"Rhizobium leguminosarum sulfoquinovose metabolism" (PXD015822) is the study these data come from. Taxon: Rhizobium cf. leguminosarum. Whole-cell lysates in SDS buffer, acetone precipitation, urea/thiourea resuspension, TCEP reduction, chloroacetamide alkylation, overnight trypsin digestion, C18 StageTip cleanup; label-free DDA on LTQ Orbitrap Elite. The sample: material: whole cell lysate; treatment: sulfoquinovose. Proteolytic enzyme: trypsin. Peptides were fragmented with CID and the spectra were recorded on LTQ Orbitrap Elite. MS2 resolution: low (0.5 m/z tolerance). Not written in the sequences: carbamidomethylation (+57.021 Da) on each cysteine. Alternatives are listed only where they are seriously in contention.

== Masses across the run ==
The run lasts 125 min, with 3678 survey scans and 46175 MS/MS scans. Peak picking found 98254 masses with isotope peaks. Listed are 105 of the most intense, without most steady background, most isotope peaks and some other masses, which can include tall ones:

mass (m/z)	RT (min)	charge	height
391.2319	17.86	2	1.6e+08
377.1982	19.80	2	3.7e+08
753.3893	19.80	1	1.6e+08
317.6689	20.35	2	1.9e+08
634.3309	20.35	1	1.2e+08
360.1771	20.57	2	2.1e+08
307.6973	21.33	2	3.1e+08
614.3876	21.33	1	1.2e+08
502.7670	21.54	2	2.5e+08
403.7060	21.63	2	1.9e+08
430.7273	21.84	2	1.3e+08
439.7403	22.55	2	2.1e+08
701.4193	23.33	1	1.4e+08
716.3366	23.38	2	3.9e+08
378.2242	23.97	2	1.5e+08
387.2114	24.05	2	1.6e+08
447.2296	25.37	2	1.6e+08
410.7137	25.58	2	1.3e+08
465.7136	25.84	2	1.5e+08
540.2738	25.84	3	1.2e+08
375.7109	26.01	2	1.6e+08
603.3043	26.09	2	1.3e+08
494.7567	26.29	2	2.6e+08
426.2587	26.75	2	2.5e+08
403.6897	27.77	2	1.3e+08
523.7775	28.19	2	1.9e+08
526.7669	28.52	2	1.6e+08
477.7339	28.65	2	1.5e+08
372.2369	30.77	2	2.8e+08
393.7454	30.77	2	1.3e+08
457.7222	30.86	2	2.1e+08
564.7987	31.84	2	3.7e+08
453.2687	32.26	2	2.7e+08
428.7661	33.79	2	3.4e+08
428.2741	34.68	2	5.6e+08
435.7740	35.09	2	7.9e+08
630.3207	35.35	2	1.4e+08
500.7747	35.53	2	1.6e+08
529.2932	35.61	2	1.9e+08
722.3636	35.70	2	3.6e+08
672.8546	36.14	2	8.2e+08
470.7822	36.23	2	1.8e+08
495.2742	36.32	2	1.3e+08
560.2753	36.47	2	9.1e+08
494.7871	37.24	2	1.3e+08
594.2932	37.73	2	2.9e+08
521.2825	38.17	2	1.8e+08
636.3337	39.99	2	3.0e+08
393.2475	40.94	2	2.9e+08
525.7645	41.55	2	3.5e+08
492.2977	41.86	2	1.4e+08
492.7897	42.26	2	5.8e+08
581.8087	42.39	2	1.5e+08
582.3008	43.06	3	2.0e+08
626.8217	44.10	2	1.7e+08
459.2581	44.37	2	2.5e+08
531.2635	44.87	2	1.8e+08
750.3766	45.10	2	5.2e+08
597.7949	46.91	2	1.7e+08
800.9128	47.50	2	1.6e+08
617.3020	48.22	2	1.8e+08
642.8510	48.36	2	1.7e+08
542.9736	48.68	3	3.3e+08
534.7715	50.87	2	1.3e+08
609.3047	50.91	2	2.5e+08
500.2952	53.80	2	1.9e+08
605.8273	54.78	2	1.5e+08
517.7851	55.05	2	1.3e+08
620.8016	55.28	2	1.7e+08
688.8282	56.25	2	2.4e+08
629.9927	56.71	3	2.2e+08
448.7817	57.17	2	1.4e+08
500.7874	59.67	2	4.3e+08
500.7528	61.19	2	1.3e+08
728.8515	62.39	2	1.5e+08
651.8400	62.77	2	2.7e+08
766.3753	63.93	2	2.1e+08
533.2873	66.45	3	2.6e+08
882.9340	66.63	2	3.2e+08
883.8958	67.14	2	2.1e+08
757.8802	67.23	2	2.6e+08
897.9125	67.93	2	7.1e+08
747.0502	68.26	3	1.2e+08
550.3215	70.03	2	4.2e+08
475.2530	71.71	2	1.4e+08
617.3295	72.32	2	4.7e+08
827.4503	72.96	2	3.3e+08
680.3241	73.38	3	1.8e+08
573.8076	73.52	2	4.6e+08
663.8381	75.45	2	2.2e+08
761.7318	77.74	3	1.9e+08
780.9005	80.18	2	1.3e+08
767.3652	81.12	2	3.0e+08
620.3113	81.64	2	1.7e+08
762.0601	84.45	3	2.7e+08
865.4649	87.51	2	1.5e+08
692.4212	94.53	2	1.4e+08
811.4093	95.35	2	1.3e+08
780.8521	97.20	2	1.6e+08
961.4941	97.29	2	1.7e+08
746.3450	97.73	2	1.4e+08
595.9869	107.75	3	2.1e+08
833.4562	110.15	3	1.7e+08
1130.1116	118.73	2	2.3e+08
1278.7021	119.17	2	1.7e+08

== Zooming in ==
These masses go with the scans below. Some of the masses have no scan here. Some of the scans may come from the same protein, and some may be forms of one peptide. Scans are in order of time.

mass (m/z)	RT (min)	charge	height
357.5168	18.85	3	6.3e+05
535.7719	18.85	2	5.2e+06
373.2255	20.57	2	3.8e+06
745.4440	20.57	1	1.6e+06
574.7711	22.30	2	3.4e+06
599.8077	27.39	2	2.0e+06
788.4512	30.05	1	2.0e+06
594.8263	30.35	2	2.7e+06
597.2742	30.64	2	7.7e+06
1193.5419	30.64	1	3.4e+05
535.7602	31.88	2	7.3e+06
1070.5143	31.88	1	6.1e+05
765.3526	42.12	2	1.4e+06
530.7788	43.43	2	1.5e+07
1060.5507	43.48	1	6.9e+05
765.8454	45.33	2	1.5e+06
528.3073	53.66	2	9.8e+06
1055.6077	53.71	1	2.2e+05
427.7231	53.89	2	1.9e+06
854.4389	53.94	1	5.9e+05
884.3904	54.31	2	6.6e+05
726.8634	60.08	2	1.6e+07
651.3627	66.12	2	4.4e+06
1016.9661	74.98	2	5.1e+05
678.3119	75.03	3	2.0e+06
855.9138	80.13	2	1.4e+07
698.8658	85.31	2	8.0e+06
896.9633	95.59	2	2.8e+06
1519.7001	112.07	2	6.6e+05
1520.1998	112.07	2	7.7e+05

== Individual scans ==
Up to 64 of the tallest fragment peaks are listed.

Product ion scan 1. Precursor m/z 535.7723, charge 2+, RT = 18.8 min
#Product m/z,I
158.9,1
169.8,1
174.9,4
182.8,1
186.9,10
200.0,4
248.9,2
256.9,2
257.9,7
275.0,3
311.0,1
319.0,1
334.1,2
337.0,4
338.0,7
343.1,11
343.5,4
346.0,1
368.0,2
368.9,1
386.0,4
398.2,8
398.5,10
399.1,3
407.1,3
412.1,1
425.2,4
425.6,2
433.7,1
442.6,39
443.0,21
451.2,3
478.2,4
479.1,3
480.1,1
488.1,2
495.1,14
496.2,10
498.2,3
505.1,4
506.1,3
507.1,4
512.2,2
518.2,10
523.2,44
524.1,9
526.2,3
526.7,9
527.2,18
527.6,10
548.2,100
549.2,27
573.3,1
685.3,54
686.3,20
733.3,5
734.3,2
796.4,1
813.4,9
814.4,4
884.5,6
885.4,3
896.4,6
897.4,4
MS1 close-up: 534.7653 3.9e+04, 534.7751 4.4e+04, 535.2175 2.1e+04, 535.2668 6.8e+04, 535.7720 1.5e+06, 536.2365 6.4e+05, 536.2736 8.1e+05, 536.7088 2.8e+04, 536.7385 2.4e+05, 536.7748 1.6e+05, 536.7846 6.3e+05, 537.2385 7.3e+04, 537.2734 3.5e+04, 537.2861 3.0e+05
Ion assignments: 174.9 is y1, 338.0 is y2, 451.2 is y3, 548.2 is y4, 685.3 is y5, 343.1 is y5^2+, 813.4 is y6, 884.5 is y7, 442.6 is y7^2+, 186.9 is b2, 257.9 is b3, 386.0 is b4, 523.2 is b5, 733.3 is b7, 896.4 is b8, 368.0 is b4-H2O, 505.1 is b5-H2O, 526.7 is precursor-H2O^2+, 524.1 is b5 M+1, 549.2 is y4 M+1, 686.3 is y5 M+1, 734.3 is b7 M+1, 814.4 is y6 M+1, 885.4 is y7 M+1, 897.4 is b8 M+1
Suggested sequence: GEAQHPLYR - almost certain
Protein: Glutathione peroxidase (A4A59_27610, A0A154ID59, Rhizobium leguminosarum)

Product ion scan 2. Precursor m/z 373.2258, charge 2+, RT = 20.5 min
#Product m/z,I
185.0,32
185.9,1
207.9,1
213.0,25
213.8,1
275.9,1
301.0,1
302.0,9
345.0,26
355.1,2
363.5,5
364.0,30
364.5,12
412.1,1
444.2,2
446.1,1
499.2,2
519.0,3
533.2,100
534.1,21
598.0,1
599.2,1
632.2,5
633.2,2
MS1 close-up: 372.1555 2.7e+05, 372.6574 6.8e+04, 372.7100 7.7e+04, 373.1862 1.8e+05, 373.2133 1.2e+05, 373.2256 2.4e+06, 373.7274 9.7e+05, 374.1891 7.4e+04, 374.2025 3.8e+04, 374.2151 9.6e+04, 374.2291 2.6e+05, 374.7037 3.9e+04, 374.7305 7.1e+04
Ion assignments: 533.2 is y5, 632.2 is y6, 213.0 is b2, 185.0 is a2, 364.0 is precursor-H2O^2+, 534.1 is y5 M+1, 633.2 is y6 M+1
Suggested sequence: LVSAVEK - highly likely
Protein: Glutathione peroxidase (A4A59_27610, A0A154ID59, Rhizobium leguminosarum)

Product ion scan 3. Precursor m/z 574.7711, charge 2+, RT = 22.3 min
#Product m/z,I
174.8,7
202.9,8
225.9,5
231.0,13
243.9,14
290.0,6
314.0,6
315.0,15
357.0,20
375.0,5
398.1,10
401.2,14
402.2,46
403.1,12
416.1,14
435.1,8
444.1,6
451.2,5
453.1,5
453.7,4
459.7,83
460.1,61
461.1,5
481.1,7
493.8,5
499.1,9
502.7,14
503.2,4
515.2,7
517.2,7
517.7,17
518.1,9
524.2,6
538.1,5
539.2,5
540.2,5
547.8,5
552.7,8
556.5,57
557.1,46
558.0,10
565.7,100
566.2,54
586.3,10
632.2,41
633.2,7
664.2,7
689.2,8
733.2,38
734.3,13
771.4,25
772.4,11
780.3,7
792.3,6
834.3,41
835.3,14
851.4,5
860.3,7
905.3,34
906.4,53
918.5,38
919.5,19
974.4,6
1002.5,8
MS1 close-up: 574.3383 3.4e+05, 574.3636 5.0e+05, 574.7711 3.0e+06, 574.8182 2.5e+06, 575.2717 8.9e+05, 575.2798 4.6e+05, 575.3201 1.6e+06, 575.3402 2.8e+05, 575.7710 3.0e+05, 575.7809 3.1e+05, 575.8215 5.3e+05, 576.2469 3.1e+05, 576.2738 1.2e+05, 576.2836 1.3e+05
Ion assignments: 403.1 is y3, 460.1 is y4, 632.2 is y6, 733.2 is y7, 834.3 is y8, 905.3 is y9, 453.1 is y9^2+, 502.7 is y10^2+, 243.9 is b3, 315.0 is b4, 416.1 is b5, 517.2 is b6, 689.2 is b8, 974.4 is b11, 398.1 is b5-H2O, 499.1 is b6-H2O, 565.7 is precursor-H2O^2+, 461.1 is y4 M+1, 633.2 is y6 M+1, 734.3 is y7 M+1, 835.3 is y8 M+1
Suggested sequence: SGVATTGDGPMR - almost certain
Protein: Glutathione peroxidase (A4A59_27610, A0A154ID59, Rhizobium leguminosarum)

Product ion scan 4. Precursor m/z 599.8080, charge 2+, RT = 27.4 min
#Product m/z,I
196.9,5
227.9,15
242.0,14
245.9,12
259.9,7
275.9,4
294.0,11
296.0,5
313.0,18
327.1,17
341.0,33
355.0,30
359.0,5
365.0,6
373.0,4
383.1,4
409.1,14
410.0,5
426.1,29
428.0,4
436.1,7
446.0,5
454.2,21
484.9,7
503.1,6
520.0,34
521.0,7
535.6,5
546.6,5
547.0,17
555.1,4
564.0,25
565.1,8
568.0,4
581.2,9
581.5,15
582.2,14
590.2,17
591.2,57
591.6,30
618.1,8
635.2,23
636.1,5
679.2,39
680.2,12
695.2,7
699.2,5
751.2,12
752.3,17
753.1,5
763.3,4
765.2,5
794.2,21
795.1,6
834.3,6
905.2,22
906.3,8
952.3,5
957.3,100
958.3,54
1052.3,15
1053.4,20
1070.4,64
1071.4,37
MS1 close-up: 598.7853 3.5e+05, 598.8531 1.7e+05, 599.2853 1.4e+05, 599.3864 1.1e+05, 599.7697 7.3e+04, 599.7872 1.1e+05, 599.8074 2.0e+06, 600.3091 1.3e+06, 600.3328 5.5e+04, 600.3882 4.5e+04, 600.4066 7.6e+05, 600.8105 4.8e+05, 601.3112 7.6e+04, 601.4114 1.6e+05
Ion assignments: 294.0 is y2, 365.0 is y3, 436.1 is y4, 564.0 is y5, 679.2 is y6, 794.2 is y7, 957.3 is y8, 1070.4 is y9, 535.6 is y9^2+, 242.0 is b2, 520.0 is b4, 635.2 is b5, 763.3 is b6, 834.3 is b7, 905.2 is b8, 1052.3 is b9, 1053.4 is y9-NH3, 503.1 is b4-NH3, 618.1 is b5-NH3, 521.0 is b4 M+1, 565.1 is y5 M+1, 636.1 is b5 M+1, 680.2 is y6 M+1, 795.1 is y7 M+1, 906.3 is b8 M+1, 958.3 is y8 M+1, 1071.4 is y9 M+1
Suggested sequence: KIYDDQAAFK - almost certain
Protein: ABC transporter substrate-binding protein (A4U53_04960, A0A179BHD2, Rhizobium leguminosarum)

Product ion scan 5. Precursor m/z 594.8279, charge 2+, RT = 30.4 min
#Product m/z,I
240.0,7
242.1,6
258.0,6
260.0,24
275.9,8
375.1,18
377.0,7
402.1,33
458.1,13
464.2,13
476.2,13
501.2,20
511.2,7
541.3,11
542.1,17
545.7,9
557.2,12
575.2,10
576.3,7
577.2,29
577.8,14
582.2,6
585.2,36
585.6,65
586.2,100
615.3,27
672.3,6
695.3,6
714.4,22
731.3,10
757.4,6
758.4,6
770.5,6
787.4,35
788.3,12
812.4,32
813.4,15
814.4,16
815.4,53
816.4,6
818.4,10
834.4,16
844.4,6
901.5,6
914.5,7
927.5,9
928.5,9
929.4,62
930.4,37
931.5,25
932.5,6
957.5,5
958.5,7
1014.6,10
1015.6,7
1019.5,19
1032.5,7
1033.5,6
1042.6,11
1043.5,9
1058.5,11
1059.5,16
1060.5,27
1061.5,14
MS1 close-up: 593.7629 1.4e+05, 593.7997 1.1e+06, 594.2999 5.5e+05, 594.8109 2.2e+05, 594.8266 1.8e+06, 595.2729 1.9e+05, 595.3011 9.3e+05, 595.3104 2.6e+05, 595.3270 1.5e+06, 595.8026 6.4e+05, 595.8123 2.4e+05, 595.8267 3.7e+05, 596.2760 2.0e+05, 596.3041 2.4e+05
Ion assignments: 260.0 is y2, 375.1 is y3, 818.4 is y7, 1060.5 is y9, 258.0 is b2, 814.4 is b7, 929.4 is b8, 1042.6 is b9, 242.1 is y2-H2O, 914.5 is y8-NH3, 240.0 is b2-H2O, 901.5 is a8, 585.6 is precursor-H2O^2+, 930.4 is b8 M+1, 1043.5 is b9 M+1, 1061.5 is y9 M+1
Suggested sequence: KEINTLDDLK - almost certain
Protein: ABC transporter substrate-binding protein (A4U53_04960, A0A179BHD2, Rhizobium leguminosarum)

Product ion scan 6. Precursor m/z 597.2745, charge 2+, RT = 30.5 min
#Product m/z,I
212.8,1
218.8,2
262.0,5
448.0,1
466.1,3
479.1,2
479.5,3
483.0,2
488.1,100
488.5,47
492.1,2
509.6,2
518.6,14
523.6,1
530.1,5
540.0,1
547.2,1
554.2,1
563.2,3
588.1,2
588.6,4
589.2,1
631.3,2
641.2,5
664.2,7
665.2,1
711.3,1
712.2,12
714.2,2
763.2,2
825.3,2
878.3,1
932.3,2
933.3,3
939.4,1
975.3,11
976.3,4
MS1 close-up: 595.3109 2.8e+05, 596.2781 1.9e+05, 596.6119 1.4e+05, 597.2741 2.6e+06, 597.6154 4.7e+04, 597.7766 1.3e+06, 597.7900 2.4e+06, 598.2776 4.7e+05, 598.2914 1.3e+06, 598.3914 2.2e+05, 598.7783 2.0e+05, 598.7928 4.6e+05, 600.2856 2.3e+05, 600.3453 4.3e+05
Ion assignments: 262.0 is y2, 492.1 is y4, 563.2 is y5, 664.2 is y6, 975.3 is y9, 488.1 is y9^2+, 218.8 is b2, 530.1 is b5, 932.3 is b9, 479.1 is y9-H2O^2+, 588.1 is precursor-H2O^2+, 665.2 is y6 M+1, 976.3 is y9 M+1
Suggested sequence: FAPDVTADDSR - almost certain
Protein: Glutathione peroxidase (A4A59_27610, A0A154ID59, Rhizobium leguminosarum)

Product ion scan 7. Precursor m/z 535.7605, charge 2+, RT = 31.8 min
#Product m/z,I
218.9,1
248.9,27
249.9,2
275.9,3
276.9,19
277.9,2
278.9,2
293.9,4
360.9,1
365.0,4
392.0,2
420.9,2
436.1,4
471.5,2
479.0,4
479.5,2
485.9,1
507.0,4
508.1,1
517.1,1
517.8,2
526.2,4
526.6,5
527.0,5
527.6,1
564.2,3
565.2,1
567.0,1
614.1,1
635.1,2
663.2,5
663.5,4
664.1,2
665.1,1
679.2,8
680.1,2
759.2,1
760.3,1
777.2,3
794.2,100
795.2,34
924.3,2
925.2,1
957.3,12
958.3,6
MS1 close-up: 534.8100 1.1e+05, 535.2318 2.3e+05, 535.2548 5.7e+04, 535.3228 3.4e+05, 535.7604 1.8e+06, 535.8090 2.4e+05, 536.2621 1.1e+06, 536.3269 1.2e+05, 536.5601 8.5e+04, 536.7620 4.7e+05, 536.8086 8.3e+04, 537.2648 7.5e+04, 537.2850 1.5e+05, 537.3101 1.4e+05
Relative to scan 4, this peptide measures about 128.10 Da lighter. The peaks in common include scan 4's y2, y3, y4, y5, y6, y7 and y8. Moved by the same mass: that scan's b5 to 507.0 (b4 here), b6 to 635.1 (b5 here), b9 to 924.3 (b8 here).
Ion assignments: 293.9 is y2, 365.0 is y3, 436.1 is y4, 564.2 is y5, 679.2 is y6, 794.2 is y7, 957.3 is y8, 276.9 is b2, 507.0 is b4, 635.1 is b5, 924.3 is b8, 248.9 is a2, 526.6 is precursor-H2O^2+, 508.1 is b4 M+1, 565.2 is y5 M+1, 680.1 is y6 M+1, 795.2 is y7 M+1, 925.2 is b8 M+1, 958.3 is y8 M+1
Suggested sequence: IYDDQAAFK - almost certain
Protein: ABC transporter substrate-binding protein (A4U53_04960, A0A179BHD2, Rhizobium leguminosarum)

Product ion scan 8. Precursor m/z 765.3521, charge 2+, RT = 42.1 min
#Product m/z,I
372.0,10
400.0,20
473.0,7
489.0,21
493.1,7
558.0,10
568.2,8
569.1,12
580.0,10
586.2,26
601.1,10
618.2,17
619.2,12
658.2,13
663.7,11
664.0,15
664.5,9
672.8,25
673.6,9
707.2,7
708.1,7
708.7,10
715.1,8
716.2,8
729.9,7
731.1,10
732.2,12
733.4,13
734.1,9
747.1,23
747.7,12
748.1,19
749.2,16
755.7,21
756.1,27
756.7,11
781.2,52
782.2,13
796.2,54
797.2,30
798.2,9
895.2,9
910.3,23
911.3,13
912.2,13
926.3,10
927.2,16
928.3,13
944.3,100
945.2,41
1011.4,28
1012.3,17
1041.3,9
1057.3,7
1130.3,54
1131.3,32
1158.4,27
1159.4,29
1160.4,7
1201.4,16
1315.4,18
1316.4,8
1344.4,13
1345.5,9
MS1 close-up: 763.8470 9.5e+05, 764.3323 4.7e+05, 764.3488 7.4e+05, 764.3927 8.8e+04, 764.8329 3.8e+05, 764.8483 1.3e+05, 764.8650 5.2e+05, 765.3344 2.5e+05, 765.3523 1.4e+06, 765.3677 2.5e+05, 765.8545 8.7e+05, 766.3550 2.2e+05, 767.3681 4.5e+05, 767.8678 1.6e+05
Ion assignments: 489.0 is y5, 618.2 is y6, 781.2 is y7, 944.3 is y8, 473.0 is y8^2+, 1130.3 is y9, 1201.4 is y10, 1315.4 is y11, 658.2 is y11^2+, 708.7 is y12^2+, 400.0 is b4, 586.2 is b5, 1041.3 is b8, 926.3 is y8-H2O, 927.2 is y8-NH3, 568.2 is b5-H2O, 569.1 is b5-NH3, 731.1 is b6-H2O, 732.2 is b6-NH3, 895.2 is b7-NH3, 372.0 is a4, 601.1 is y6-NH3 or y10^2+, 756.1 is precursor-H2O^2+, 782.2 is y7 M+1, 945.2 is y8 M+1, 1131.3 is y9 M+1, 1316.4 is y11 M+1
Suggested sequence: LTNAWYYEGNGNK - almost certain
Protein: ABC transporter substrate-binding protein (A4U53_04960, A0A179BHD2, Rhizobium leguminosarum)

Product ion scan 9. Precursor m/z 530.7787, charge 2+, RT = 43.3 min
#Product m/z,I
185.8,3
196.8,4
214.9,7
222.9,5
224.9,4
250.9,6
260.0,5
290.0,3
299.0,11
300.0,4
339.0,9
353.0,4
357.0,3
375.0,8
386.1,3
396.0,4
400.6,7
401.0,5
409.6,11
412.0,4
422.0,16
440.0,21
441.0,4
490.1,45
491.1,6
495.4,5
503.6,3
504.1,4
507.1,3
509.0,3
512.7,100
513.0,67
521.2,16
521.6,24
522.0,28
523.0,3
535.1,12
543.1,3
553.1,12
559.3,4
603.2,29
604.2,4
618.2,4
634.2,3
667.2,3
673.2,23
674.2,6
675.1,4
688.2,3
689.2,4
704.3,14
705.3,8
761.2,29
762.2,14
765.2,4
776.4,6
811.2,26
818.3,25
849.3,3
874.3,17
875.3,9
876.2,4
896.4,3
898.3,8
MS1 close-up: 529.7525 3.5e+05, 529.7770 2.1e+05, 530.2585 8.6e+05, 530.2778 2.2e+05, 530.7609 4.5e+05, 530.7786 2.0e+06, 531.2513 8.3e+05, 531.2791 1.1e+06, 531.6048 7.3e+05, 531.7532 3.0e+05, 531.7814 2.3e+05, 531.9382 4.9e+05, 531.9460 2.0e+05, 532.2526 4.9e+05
Against scan 5, the neutral mass is about 128.10 Da lighter. Recurring here: that scan's y2, y3 and y7.
Ion assignments: 260.0 is y2, 375.0 is y3, 490.1 is y4, 603.2 is y5, 704.3 is y6, 818.3 is y7, 409.6 is y7^2+, 357.0 is b3, 224.9 is b2-H2O, 339.0 is b3-H2O, 440.0 is b4-H2O, 553.1 is b5-H2O, 896.4 is b8-H2O, 521.6 is precursor-H2O^2+, 441.0 is b4-H2O M+1, 491.1 is y4 M+1, 604.2 is y5 M+1, 705.3 is y6 M+1
Suggested sequence: EINTLDDLK - highly likely
Protein: ABC transporter substrate-binding protein (A4U53_04960, A0A179BHD2, Rhizobium leguminosarum)

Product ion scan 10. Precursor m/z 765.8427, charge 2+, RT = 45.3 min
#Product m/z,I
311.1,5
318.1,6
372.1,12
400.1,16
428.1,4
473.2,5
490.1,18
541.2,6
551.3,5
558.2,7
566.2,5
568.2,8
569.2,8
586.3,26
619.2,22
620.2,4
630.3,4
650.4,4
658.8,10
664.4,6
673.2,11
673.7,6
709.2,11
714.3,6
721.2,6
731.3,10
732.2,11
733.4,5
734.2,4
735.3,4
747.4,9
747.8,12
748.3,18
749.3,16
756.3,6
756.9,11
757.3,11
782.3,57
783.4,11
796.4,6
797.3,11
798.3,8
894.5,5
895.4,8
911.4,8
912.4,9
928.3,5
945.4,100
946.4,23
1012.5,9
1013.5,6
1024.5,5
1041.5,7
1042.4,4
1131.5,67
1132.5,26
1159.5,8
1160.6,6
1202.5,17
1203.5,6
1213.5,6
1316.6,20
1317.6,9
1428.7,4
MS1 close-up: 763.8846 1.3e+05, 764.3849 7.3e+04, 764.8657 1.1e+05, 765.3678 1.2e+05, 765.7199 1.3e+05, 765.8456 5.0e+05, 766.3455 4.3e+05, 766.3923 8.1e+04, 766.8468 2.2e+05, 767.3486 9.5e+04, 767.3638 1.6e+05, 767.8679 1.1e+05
Relative to scan 8, the neutral mass is about 0.98 Da heavier. The peaks in common include scan 8's b4, b5 and b8.
Ion assignments: 318.1 is y3, 490.1 is y5, 619.2 is y6, 782.3 is y7, 945.4 is y8, 1131.5 is y9, 566.2 is y9^2+, 1202.5 is y10, 1316.6 is y11, 658.8 is y11^2+, 709.2 is y12^2+, 400.1 is b4, 586.3 is b5, 912.4 is b7, 1041.5 is b8, 1213.5 is b10, 928.3 is y8-NH3, 311.1 is b3-H2O, 568.2 is b5-H2O, 569.2 is b5-NH3, 731.3 is b6-H2O, 894.5 is b7-H2O, 895.4 is b7-NH3, 1024.5 is b8-NH3, 558.2 is a5, 756.9 is precursor-H2O^2+, 620.2 is y6 M+1, 783.4 is y7 M+1, 946.4 is y8 M+1, 1042.4 is b8 M+1, 1132.5 is y9 M+1, 1203.5 is y10 M+1, 1317.6 is y11 M+1
Suggested sequence: LTNAWYYEGN[+0.9840]GNK - highly likely
Protein: ABC transporter substrate-binding protein (A4U53_04960, A0A179BHD2, Rhizobium leguminosarum)

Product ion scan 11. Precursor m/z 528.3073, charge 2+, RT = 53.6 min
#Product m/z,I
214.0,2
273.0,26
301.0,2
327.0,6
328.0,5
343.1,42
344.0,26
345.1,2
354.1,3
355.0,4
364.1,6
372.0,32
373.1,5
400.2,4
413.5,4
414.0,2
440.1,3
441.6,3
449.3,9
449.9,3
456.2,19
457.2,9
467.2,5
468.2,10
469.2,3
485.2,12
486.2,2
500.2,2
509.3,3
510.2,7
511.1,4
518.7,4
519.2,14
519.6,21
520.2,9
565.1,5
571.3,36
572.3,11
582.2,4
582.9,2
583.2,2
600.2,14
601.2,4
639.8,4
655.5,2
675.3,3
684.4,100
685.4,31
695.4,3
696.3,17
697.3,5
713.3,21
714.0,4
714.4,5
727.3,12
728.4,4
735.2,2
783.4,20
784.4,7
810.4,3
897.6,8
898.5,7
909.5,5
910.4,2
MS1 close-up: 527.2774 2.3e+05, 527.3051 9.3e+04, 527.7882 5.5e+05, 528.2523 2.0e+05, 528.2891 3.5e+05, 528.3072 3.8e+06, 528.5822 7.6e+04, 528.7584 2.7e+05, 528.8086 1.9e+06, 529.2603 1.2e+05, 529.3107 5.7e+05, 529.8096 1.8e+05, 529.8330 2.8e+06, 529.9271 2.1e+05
Ion assignments: 343.1 is y3, 456.2 is y4, 571.3 is y5, 684.4 is y6, 783.4 is y7, 449.3 is y8^2+, 273.0 is b3, 372.0 is b4, 485.2 is b5, 600.2 is b6, 713.3 is b7, 810.4 is b8, 909.5 is b9, 354.1 is b4-H2O, 355.0 is b4-NH3, 467.2 is b5-H2O, 468.2 is b5-NH3, 582.2 is b6-H2O, 696.3 is b7-NH3, 519.2 is precursor-H2O^2+, 373.1 is b4 M+1, 469.2 is b5-NH3 M+1, 486.2 is b5 M+1, 572.3 is y5 M+1, 601.2 is b6 M+1, 685.4 is y6 M+1, 697.3 is b7-NH3 M+1, 784.4 is y7 M+1, 910.4 is b9 M+1
Suggested sequence: TGNVLDIPVK - almost certain
Protein: Glutathione peroxidase (A4A59_27610, A0A154ID59, Rhizobium leguminosarum)

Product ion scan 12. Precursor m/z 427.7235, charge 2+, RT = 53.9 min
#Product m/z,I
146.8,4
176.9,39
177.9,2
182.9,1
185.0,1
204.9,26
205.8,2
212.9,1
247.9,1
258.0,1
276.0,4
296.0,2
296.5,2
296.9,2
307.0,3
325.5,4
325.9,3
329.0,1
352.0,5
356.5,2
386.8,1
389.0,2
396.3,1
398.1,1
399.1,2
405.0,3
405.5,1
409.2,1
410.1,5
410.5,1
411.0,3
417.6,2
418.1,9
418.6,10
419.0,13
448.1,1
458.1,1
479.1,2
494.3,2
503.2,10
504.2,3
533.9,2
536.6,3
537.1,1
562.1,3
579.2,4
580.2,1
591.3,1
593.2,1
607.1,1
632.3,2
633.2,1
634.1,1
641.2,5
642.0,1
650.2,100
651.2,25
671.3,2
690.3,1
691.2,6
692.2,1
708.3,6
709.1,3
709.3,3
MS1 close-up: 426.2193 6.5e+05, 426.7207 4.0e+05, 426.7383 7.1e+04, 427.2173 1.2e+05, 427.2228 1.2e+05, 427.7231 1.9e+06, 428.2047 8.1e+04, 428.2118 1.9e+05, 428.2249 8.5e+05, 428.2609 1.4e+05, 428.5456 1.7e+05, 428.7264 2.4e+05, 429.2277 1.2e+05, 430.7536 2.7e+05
Ion assignments: 276.0 is y2, 389.0 is y3, 503.2 is y4, 650.2 is y5, 204.9 is b2, 352.0 is b3, 579.2 is b5, 708.3 is b6, 562.1 is b5-NH3, 691.2 is b6-NH3, 176.9 is a2, 418.6 is precursor-H2O^2+, 504.2 is y4 M+1, 580.2 is b5 M+1, 651.2 is y5 M+1, 692.2 is b6-NH3 M+1, 709.1 is b6 M+1
Suggested sequence: GFFNLEK - almost certain
Protein: ABC transporter substrate-binding protein (A4U53_04960, A0A179BHD2, Rhizobium leguminosarum)

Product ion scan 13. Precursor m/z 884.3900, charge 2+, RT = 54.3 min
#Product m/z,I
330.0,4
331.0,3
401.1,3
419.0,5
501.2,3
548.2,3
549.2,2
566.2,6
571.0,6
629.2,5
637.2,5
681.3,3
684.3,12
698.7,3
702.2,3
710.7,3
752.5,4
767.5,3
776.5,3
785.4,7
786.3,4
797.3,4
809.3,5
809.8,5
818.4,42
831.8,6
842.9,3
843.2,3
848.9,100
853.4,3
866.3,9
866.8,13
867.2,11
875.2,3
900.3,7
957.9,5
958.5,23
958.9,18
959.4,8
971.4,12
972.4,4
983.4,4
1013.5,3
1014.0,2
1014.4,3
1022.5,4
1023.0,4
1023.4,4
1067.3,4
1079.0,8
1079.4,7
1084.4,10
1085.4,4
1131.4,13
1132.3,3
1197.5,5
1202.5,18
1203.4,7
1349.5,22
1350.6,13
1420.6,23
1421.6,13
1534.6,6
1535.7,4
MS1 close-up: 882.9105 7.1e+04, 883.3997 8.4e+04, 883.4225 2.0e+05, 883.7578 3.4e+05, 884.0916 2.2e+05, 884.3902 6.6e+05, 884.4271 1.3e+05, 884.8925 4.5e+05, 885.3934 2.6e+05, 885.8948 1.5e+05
Ion assignments: 419.0 is y4, 566.2 is y5, 637.2 is y6, 797.3 is y7, 983.4 is y9, 1084.4 is y10, 1197.5 is y11, 684.3 is b6, 785.4 is b7, 900.3 is b8, 971.4 is b9, 1131.4 is b10, 1202.5 is b11, 1349.5 is b12, 1420.6 is b13, 1534.6 is b14, 818.4 is b15^2+, 330.0 is y3-H2O, 548.2 is y5-H2O, 1067.3 is y10-NH3, 786.3 is b7 M+1, 972.4 is b9 M+1, 1085.4 is y10 M+1, 1132.3 is b10 M+1, 1203.4 is b11 M+1, 1350.6 is b12 M+1, 1421.6 is b13 M+1, 1535.7 is b14 M+1
Suggested sequence: HYQAALTDACAFANTN - almost certain
Protein: ABC transporter substrate-binding protein (A4U53_04960, A0A179BHD2, Rhizobium leguminosarum)

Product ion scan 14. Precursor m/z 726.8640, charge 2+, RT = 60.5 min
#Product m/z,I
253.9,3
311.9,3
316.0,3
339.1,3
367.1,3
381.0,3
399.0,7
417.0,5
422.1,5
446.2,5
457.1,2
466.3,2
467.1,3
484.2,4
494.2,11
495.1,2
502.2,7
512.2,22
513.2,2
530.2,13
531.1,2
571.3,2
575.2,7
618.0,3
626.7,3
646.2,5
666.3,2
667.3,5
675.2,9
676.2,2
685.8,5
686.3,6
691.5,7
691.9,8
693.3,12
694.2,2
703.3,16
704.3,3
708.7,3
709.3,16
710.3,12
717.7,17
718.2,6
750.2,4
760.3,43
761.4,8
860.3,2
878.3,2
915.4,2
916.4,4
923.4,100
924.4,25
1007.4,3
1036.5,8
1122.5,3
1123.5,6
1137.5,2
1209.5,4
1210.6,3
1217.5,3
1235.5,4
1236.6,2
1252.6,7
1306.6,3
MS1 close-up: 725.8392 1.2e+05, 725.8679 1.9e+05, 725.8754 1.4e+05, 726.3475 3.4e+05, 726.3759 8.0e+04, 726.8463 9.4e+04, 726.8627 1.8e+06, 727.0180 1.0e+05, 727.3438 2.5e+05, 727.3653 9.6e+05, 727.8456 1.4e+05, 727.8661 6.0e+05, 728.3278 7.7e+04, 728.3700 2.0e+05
Ion assignments: 446.2 is y4, 575.2 is y5, 646.2 is y6, 703.3 is y7, 760.3 is y8, 923.4 is y9, 1036.5 is y10, 1137.5 is y11, 1252.6 is y12, 626.7 is y12^2+, 316.0 is b3, 417.0 is b4, 530.2 is b5, 693.3 is b6, 750.2 is b7, 878.3 is b9, 1007.4 is b10, 1122.5 is b11, 1306.6 is b13, 686.3 is y7-NH3, 399.0 is b4-H2O, 512.2 is b5-H2O, 675.2 is b6-H2O, 860.3 is b9-H2O, 1217.5 is b12-H2O, 502.2 is a5, 717.7 is precursor-H2O^2+, 513.2 is b5-H2O M+1, 531.1 is b5 M+1, 676.2 is b6-H2O M+1, 694.2 is b6 M+1, 704.3 is y7 M+1, 761.4 is y8 M+1, 924.4 is y9 M+1
Suggested sequence: SLDTIYGGAEDIAK - almost certain
Protein: ABC transporter substrate-binding protein (A4U53_04960, A0A179BHD2, Rhizobium leguminosarum)

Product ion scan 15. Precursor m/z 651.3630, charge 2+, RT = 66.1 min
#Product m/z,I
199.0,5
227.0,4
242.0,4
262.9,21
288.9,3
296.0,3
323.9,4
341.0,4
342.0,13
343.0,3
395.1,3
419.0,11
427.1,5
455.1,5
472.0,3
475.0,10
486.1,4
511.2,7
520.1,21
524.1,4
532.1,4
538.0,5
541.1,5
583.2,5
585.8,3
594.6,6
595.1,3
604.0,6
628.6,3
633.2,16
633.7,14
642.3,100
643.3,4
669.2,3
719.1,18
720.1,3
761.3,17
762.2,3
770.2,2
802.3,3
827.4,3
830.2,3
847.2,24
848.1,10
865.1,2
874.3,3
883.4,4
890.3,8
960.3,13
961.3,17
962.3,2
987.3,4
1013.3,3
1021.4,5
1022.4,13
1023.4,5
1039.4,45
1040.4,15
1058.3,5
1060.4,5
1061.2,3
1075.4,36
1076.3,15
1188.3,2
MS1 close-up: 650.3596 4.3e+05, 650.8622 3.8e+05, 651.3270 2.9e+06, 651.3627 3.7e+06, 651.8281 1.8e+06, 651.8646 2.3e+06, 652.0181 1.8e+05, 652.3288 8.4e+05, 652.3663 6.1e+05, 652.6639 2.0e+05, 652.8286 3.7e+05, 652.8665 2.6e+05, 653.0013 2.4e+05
Ion assignments: 262.9 is y2, 419.0 is y3, 532.1 is y4, 633.2 is y5, 761.3 is y7, 890.3 is y8, 961.3 is y9, 1060.4 is y10, 242.0 is b2, 341.0 is b3, 541.1 is b5, 669.2 is b7, 770.2 is b8, 883.4 is b9, 1039.4 is b10, 520.1 is b10^2+, 323.9 is b3-NH3, 395.1 is b4-NH3, 524.1 is b5-NH3, 1021.4 is b10-H2O, 1022.4 is b10-NH3, 642.3 is precursor-H2O^2+, 762.2 is y7 M+1, 962.3 is y9 M+1, 1023.4 is b10-NH3 M+1, 1040.4 is b10 M+1
Suggested sequence: QLVAEGATLRPF - almost certain
Protein: ABC transporter substrate-binding protein (A4U53_04960, A0A179BHD2, Rhizobium leguminosarum)

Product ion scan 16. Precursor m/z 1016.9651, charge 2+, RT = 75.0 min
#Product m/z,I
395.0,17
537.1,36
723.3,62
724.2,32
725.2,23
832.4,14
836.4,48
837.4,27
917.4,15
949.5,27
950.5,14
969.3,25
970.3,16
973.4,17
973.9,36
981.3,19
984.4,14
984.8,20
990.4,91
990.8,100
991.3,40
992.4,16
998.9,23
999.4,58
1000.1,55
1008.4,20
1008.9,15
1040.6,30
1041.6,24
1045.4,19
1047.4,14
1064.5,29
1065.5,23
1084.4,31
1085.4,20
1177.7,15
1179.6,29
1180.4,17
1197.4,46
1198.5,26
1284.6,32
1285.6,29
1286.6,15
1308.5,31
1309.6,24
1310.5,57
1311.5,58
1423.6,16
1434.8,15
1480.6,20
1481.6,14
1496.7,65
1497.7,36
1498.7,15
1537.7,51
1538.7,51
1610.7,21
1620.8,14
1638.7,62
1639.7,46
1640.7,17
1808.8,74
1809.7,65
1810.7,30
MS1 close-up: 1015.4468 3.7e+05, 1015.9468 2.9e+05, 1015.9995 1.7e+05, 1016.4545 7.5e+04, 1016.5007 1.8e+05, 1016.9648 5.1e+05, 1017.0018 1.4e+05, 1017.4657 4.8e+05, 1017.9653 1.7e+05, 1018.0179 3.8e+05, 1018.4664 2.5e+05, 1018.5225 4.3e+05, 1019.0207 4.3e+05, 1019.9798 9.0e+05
Ion assignments: 537.1 is y4, 723.3 is y5, 836.4 is y6, 949.5 is y7, 1064.5 is y8, 1179.6 is y9, 1308.5 is y10, 1423.6 is y11, 1480.6 is y12, 1537.7 is y13, 1638.7 is y14, 1808.8 is y16, 973.9 is y17^2+, 725.2 is b8, 969.3 is b10, 1084.4 is b11, 1197.4 is b12, 1310.5 is b13, 1496.7 is b14, 1610.7 is b15, 1047.4 is y8-NH3, 1008.9 is precursor-NH3^2+, 724.2 is y5 M+1, 837.4 is y6 M+1, 950.5 is y7 M+1, 970.3 is b10 M+1, 1065.5 is y8 M+1, 1085.4 is b11 M+1, 1198.5 is b12 M+1, 1309.6 is y10 M+1, 1311.5 is b13 M+1, 1481.6 is y12 M+1, 1497.7 is b14 M+1, 1538.7 is y13 M+1, 1639.7 is y14 M+1, 1809.7 is y16 M+1
Suggested sequence: SHGLTGGDEDDILWNFEK - almost certain
Protein: a variant or close relative of Glutathione peroxidase (A4A59_27610, A0A154ID59, Rhizobium leguminosarum)

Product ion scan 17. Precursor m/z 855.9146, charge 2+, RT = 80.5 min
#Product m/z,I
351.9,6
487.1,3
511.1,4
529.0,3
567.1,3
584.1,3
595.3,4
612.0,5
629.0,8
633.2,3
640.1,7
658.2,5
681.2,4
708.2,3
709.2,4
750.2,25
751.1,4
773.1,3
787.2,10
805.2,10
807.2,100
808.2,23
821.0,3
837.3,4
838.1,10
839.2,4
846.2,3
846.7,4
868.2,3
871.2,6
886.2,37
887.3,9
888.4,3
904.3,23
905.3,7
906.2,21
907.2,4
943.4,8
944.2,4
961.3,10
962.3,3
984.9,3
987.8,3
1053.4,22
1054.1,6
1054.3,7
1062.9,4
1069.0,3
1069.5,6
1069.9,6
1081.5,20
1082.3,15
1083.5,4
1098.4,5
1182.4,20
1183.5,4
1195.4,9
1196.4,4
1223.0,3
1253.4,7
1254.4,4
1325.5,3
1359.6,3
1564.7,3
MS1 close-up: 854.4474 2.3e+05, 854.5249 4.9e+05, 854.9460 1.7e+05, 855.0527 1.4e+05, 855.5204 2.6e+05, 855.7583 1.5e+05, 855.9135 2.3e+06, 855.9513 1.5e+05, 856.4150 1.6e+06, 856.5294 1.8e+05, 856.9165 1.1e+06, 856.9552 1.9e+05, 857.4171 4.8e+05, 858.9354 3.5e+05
Ion assignments: 750.2 is y6, 807.2 is y7, 906.2 is y8, 1053.4 is y9, 1182.4 is y10, 1253.4 is y11, 529.0 is b6, 658.2 is b7, 805.2 is b8, 904.3 is b9, 961.3 is b10, 511.1 is b6-H2O, 640.1 is b7-H2O, 787.2 is b8-H2O, 886.2 is b9-H2O, 943.4 is b10-H2O, 846.7 is precursor-H2O^2+, 751.1 is y6 M+1, 808.2 is y7 M+1, 887.3 is b9-H2O M+1, 905.3 is b9 M+1, 907.2 is y8 M+1, 944.2 is b10-H2O M+1, 962.3 is b10 M+1, 1183.5 is y10 M+1, 1254.4 is y11 M+1
Suggested sequence: GTIDAAEFVGPYDDLK - highly likely
Protein: ABC transporter substrate-binding protein (A4U53_04960, A0A179BHD2, Rhizobium leguminosarum)

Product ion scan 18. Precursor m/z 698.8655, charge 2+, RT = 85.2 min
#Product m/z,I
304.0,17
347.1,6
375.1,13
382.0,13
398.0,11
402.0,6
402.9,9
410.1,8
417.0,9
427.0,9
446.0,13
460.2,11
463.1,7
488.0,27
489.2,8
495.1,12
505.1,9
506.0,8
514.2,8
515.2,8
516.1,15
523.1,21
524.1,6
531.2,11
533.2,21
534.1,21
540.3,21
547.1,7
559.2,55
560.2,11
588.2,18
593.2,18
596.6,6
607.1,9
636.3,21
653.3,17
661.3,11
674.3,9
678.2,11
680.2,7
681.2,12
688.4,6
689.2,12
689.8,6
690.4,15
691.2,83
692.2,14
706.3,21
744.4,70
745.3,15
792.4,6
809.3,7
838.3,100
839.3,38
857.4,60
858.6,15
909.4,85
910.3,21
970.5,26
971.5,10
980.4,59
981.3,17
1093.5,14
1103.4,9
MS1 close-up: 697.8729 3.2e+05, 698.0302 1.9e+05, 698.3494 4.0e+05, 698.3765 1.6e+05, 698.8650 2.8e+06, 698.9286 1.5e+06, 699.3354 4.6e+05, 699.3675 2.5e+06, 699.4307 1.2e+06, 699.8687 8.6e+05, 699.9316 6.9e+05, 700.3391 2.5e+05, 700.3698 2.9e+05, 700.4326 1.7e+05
Ion assignments: 523.1 is y4, 691.2 is y6, 838.3 is y7, 909.4 is y8, 980.4 is y9, 1093.5 is y10, 547.1 is y10^2+, 596.6 is y11^2+, 304.0 is b3, 417.0 is b4, 488.0 is b5, 559.2 is b6, 706.3 is b7, 1103.4 is b11, 505.1 is y4-H2O, 688.4 is b7-H2O, 460.2 is a5, 689.8 is precursor-H2O^2+, 489.2 is b5 M+1, 524.1 is y4 M+1, 560.2 is b6 M+1, 692.2 is y6 M+1, 839.3 is y7 M+1, 910.3 is y8 M+1, 981.3 is y9 M+1
Suggested sequence: GFVIAAFPANDFK - almost certain
Protein: Glutathione peroxidase (A4A59_27610, A0A154ID59, Rhizobium leguminosarum)

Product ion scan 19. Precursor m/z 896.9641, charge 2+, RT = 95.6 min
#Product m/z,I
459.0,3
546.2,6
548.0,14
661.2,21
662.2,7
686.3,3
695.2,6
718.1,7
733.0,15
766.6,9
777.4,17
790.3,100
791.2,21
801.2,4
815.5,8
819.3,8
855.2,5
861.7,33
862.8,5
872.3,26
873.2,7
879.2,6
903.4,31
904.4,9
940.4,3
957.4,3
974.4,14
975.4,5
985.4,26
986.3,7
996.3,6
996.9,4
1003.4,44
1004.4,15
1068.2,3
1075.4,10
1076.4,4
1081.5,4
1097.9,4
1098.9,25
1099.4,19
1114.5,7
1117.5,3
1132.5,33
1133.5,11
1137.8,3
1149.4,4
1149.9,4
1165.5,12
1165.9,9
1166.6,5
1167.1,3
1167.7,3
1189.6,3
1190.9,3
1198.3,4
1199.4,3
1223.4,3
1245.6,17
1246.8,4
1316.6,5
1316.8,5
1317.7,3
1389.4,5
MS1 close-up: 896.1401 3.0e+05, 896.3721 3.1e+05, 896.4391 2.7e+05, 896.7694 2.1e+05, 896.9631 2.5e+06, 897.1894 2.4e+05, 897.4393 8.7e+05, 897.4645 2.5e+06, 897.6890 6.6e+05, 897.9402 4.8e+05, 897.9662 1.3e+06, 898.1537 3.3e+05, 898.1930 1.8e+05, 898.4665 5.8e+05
Ion assignments: 546.2 is y5, 790.3 is y7, 903.4 is y8, 974.4 is y9, 1075.4 is y10, 1132.5 is y11, 1245.6 is y12, 1316.6 is y13, 548.0 is b5, 661.2 is b6, 718.1 is b7, 819.3 is b8, 1003.4 is b10, 957.4 is y9-NH3, 1114.5 is y11-H2O, 459.0 is b4-H2O, 801.2 is b8-H2O, 872.3 is b9-H2O, 985.4 is b10-H2O, 662.2 is b6 M+1, 791.2 is y7 M+1, 873.2 is b9-H2O M+1, 904.4 is y8 M+1, 986.3 is b10-H2O M+1, 1004.4 is b10 M+1, 1076.4 is y10 M+1, 1133.5 is y11 M+1
Suggested sequence: DPTYAIGTAIPFGLNSR - almost certain
Protein: ABC transporter substrate-binding protein (A4U53_04960, A0A179BHD2, Rhizobium leguminosarum)

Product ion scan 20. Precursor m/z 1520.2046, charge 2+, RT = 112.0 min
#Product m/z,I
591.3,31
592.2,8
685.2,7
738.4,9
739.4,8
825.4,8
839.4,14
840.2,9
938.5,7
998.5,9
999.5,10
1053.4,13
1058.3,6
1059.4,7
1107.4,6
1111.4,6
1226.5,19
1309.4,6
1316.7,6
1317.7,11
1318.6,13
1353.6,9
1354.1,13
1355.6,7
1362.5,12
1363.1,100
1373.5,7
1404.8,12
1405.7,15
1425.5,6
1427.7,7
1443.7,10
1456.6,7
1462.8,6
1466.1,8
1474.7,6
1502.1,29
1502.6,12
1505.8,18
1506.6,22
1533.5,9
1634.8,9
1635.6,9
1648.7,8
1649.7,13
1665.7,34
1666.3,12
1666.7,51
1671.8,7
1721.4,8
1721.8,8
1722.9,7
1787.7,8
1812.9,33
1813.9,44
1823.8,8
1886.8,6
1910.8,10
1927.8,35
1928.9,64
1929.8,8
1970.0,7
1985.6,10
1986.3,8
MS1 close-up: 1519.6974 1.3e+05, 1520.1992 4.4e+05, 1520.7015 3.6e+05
Ion assignments: 591.3 is y5, 738.4 is y6, 839.4 is y7, 938.5 is y8, 1053.4 is y9, 1317.7 is y11, 1404.8 is y12, 1505.8 is y13, 1665.7 is y14, 1812.9 is y15, 1927.8 is y16, 1363.1 is y24^2+, 685.2 is b7, 998.5 is b10, 1111.4 is b11, 1226.5 is b12, 1373.5 is b13, 1533.5 is b14, 1634.8 is b15, 1721.8 is b16, 1985.6 is b18, 1648.7 is y14-NH3, 1910.8 is y16-NH3, 1353.6 is y24-H2O^2+, 1355.6 is b13-H2O, 592.2 is y5 M+1, 840.2 is y7 M+1, 1635.6 is b15 M+1, 1722.9 is b16 M+1, 1813.9 is y15 M+1
Suggested sequence: GQEPGTDAEILDFCTSTYDVTFPIFSK as its M+1 isotope - almost certain
Protein: Glutathione peroxidase (A4A59_27610, A0A154ID59, Rhizobium leguminosarum)

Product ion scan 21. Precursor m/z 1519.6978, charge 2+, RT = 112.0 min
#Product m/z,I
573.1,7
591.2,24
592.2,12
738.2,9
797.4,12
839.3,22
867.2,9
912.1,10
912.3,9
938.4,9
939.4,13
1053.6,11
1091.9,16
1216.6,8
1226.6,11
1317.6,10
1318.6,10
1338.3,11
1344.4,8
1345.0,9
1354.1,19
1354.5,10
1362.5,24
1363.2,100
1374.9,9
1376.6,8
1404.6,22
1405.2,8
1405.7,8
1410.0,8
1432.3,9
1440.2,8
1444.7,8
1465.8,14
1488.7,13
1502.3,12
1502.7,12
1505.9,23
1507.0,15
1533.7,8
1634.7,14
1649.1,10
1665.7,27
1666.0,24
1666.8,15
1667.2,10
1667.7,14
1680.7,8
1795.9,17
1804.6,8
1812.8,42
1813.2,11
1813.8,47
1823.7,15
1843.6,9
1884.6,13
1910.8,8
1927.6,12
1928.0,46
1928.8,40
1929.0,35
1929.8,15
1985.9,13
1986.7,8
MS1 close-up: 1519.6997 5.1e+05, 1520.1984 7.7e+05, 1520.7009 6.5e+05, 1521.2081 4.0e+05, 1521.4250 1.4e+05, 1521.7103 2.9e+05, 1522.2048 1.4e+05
Ion assignments: 591.2 is y5, 839.3 is y7, 938.4 is y8, 1053.6 is y9, 1216.6 is y10, 1317.6 is y11, 1404.6 is y12, 1505.9 is y13, 1665.7 is y14, 1812.8 is y15, 1928.0 is y16, 1226.6 is b12, 1533.7 is b14, 1634.7 is b15, 1985.9 is b18, 573.1 is y5-H2O, 1488.7 is y13-NH3, 1910.8 is y16-NH3, 867.2 is b9-H2O, 1804.6 is b17-H2O, 738.2 is b8-H2O or y6, 592.2 is y5 M+1, 1318.6 is y11 M+1, 1507.0 is y13 M+1, 1928.8 is y16 M+1, 1986.7 is b18 M+1
Suggested sequence: GQEPGTDAEILDFCTSTYDVTFPIFSK - almost certain
Protein: Glutathione peroxidase (A4A59_27610, A0A154ID59, Rhizobium leguminosarum)

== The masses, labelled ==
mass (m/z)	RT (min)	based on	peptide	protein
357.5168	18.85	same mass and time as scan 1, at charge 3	GEAQHPLYR	Glutathione peroxidase (A0A154ID59)
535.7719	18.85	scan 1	GEAQHPLYR	Glutathione peroxidase (A0A154ID59)
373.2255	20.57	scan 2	LVSAVEK	Glutathione peroxidase (A0A154ID59)
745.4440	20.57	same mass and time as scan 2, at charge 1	LVSAVEK	Glutathione peroxidase (A0A154ID59)
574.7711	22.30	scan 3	SGVATTGDGPMR	Glutathione peroxidase (A0A154ID59)
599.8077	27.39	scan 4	KIYDDQAAFK	ABC transporter substrate-binding protein (A0A179BHD2)
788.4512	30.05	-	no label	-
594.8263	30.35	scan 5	KEINTLDDLK	ABC transporter substrate-binding protein (A0A179BHD2)
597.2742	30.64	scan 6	FAPDVTADDSR	Glutathione peroxidase (A0A154ID59)
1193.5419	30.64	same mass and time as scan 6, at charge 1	FAPDVTADDSR	Glutathione peroxidase (A0A154ID59)
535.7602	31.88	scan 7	IYDDQAAFK	ABC transporter substrate-binding protein (A0A179BHD2)
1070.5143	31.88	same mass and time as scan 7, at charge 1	IYDDQAAFK	ABC transporter substrate-binding protein (A0A179BHD2)
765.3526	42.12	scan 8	LTNAWYYEGNGNK	ABC transporter substrate-binding protein (A0A179BHD2)
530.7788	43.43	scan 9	EINTLDDLK	ABC transporter substrate-binding protein (A0A179BHD2)
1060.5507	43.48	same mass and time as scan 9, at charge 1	EINTLDDLK	ABC transporter substrate-binding protein (A0A179BHD2)
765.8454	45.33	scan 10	LTNAWYYEGN[+0.9840]GNK	ABC transporter substrate-binding protein (A0A179BHD2)
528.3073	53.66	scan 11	TGNVLDIPVK	Glutathione peroxidase (A0A154ID59)
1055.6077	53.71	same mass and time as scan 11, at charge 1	TGNVLDIPVK	Glutathione peroxidase (A0A154ID59)
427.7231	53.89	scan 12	GFFNLEK	ABC transporter substrate-binding protein (A0A179BHD2)
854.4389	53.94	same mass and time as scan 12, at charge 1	GFFNLEK	ABC transporter substrate-binding protein (A0A179BHD2)
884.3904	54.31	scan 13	HYQAALTDACAFANTN	ABC transporter substrate-binding protein (A0A179BHD2)
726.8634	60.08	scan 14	SLDTIYGGAEDIAK	ABC transporter substrate-binding protein (A0A179BHD2)
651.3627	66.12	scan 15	QLVAEGATLRPF	ABC transporter substrate-binding protein (A0A179BHD2)
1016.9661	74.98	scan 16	SHGLTGGDEDDILWNFEK	a variant or close relative of Glutathione peroxidase (A0A154ID59)
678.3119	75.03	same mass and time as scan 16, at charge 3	SHGLTGGDEDDILWNFEK	a variant or close relative of Glutathione peroxidase (A0A154ID59)
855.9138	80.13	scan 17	GTIDAAEFVGPYDDLK	ABC transporter substrate-binding protein (A0A179BHD2)
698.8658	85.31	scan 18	GFVIAAFPANDFK	Glutathione peroxidase (A0A154ID59)
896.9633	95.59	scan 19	DPTYAIGTAIPFGLNSR	ABC transporter substrate-binding protein (A0A179BHD2)
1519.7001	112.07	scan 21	GQEPGTDAEILDFCTSTYDVTFPIFSK	Glutathione peroxidase (A0A154ID59)
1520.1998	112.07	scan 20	GQEPGTDAEILDFCTSTYDVTFPIFSK as its M+1 isotope	Glutathione peroxidase (A0A154ID59)

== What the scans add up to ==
- Scans 1, 2, 3, 6, 11, 16, 18, 20 and 21: 8 peptides of Glutathione peroxidase (A4A59_27610, A0A154ID59, Rhizobium leguminosarum) or of its close relatives.
- Scans 4, 5, 7, 8, 9, 10, 12, 13, 14, 15, 17 and 19: 11 peptides of ABC transporter substrate-binding protein (A4U53_04960, A0A179BHD2, Rhizobium leguminosarum). These scans cover residues 46-59, 108-137, 166-175, 211-226, 250-256, 263-278, 293-304 and 332-341 of its 368 residues.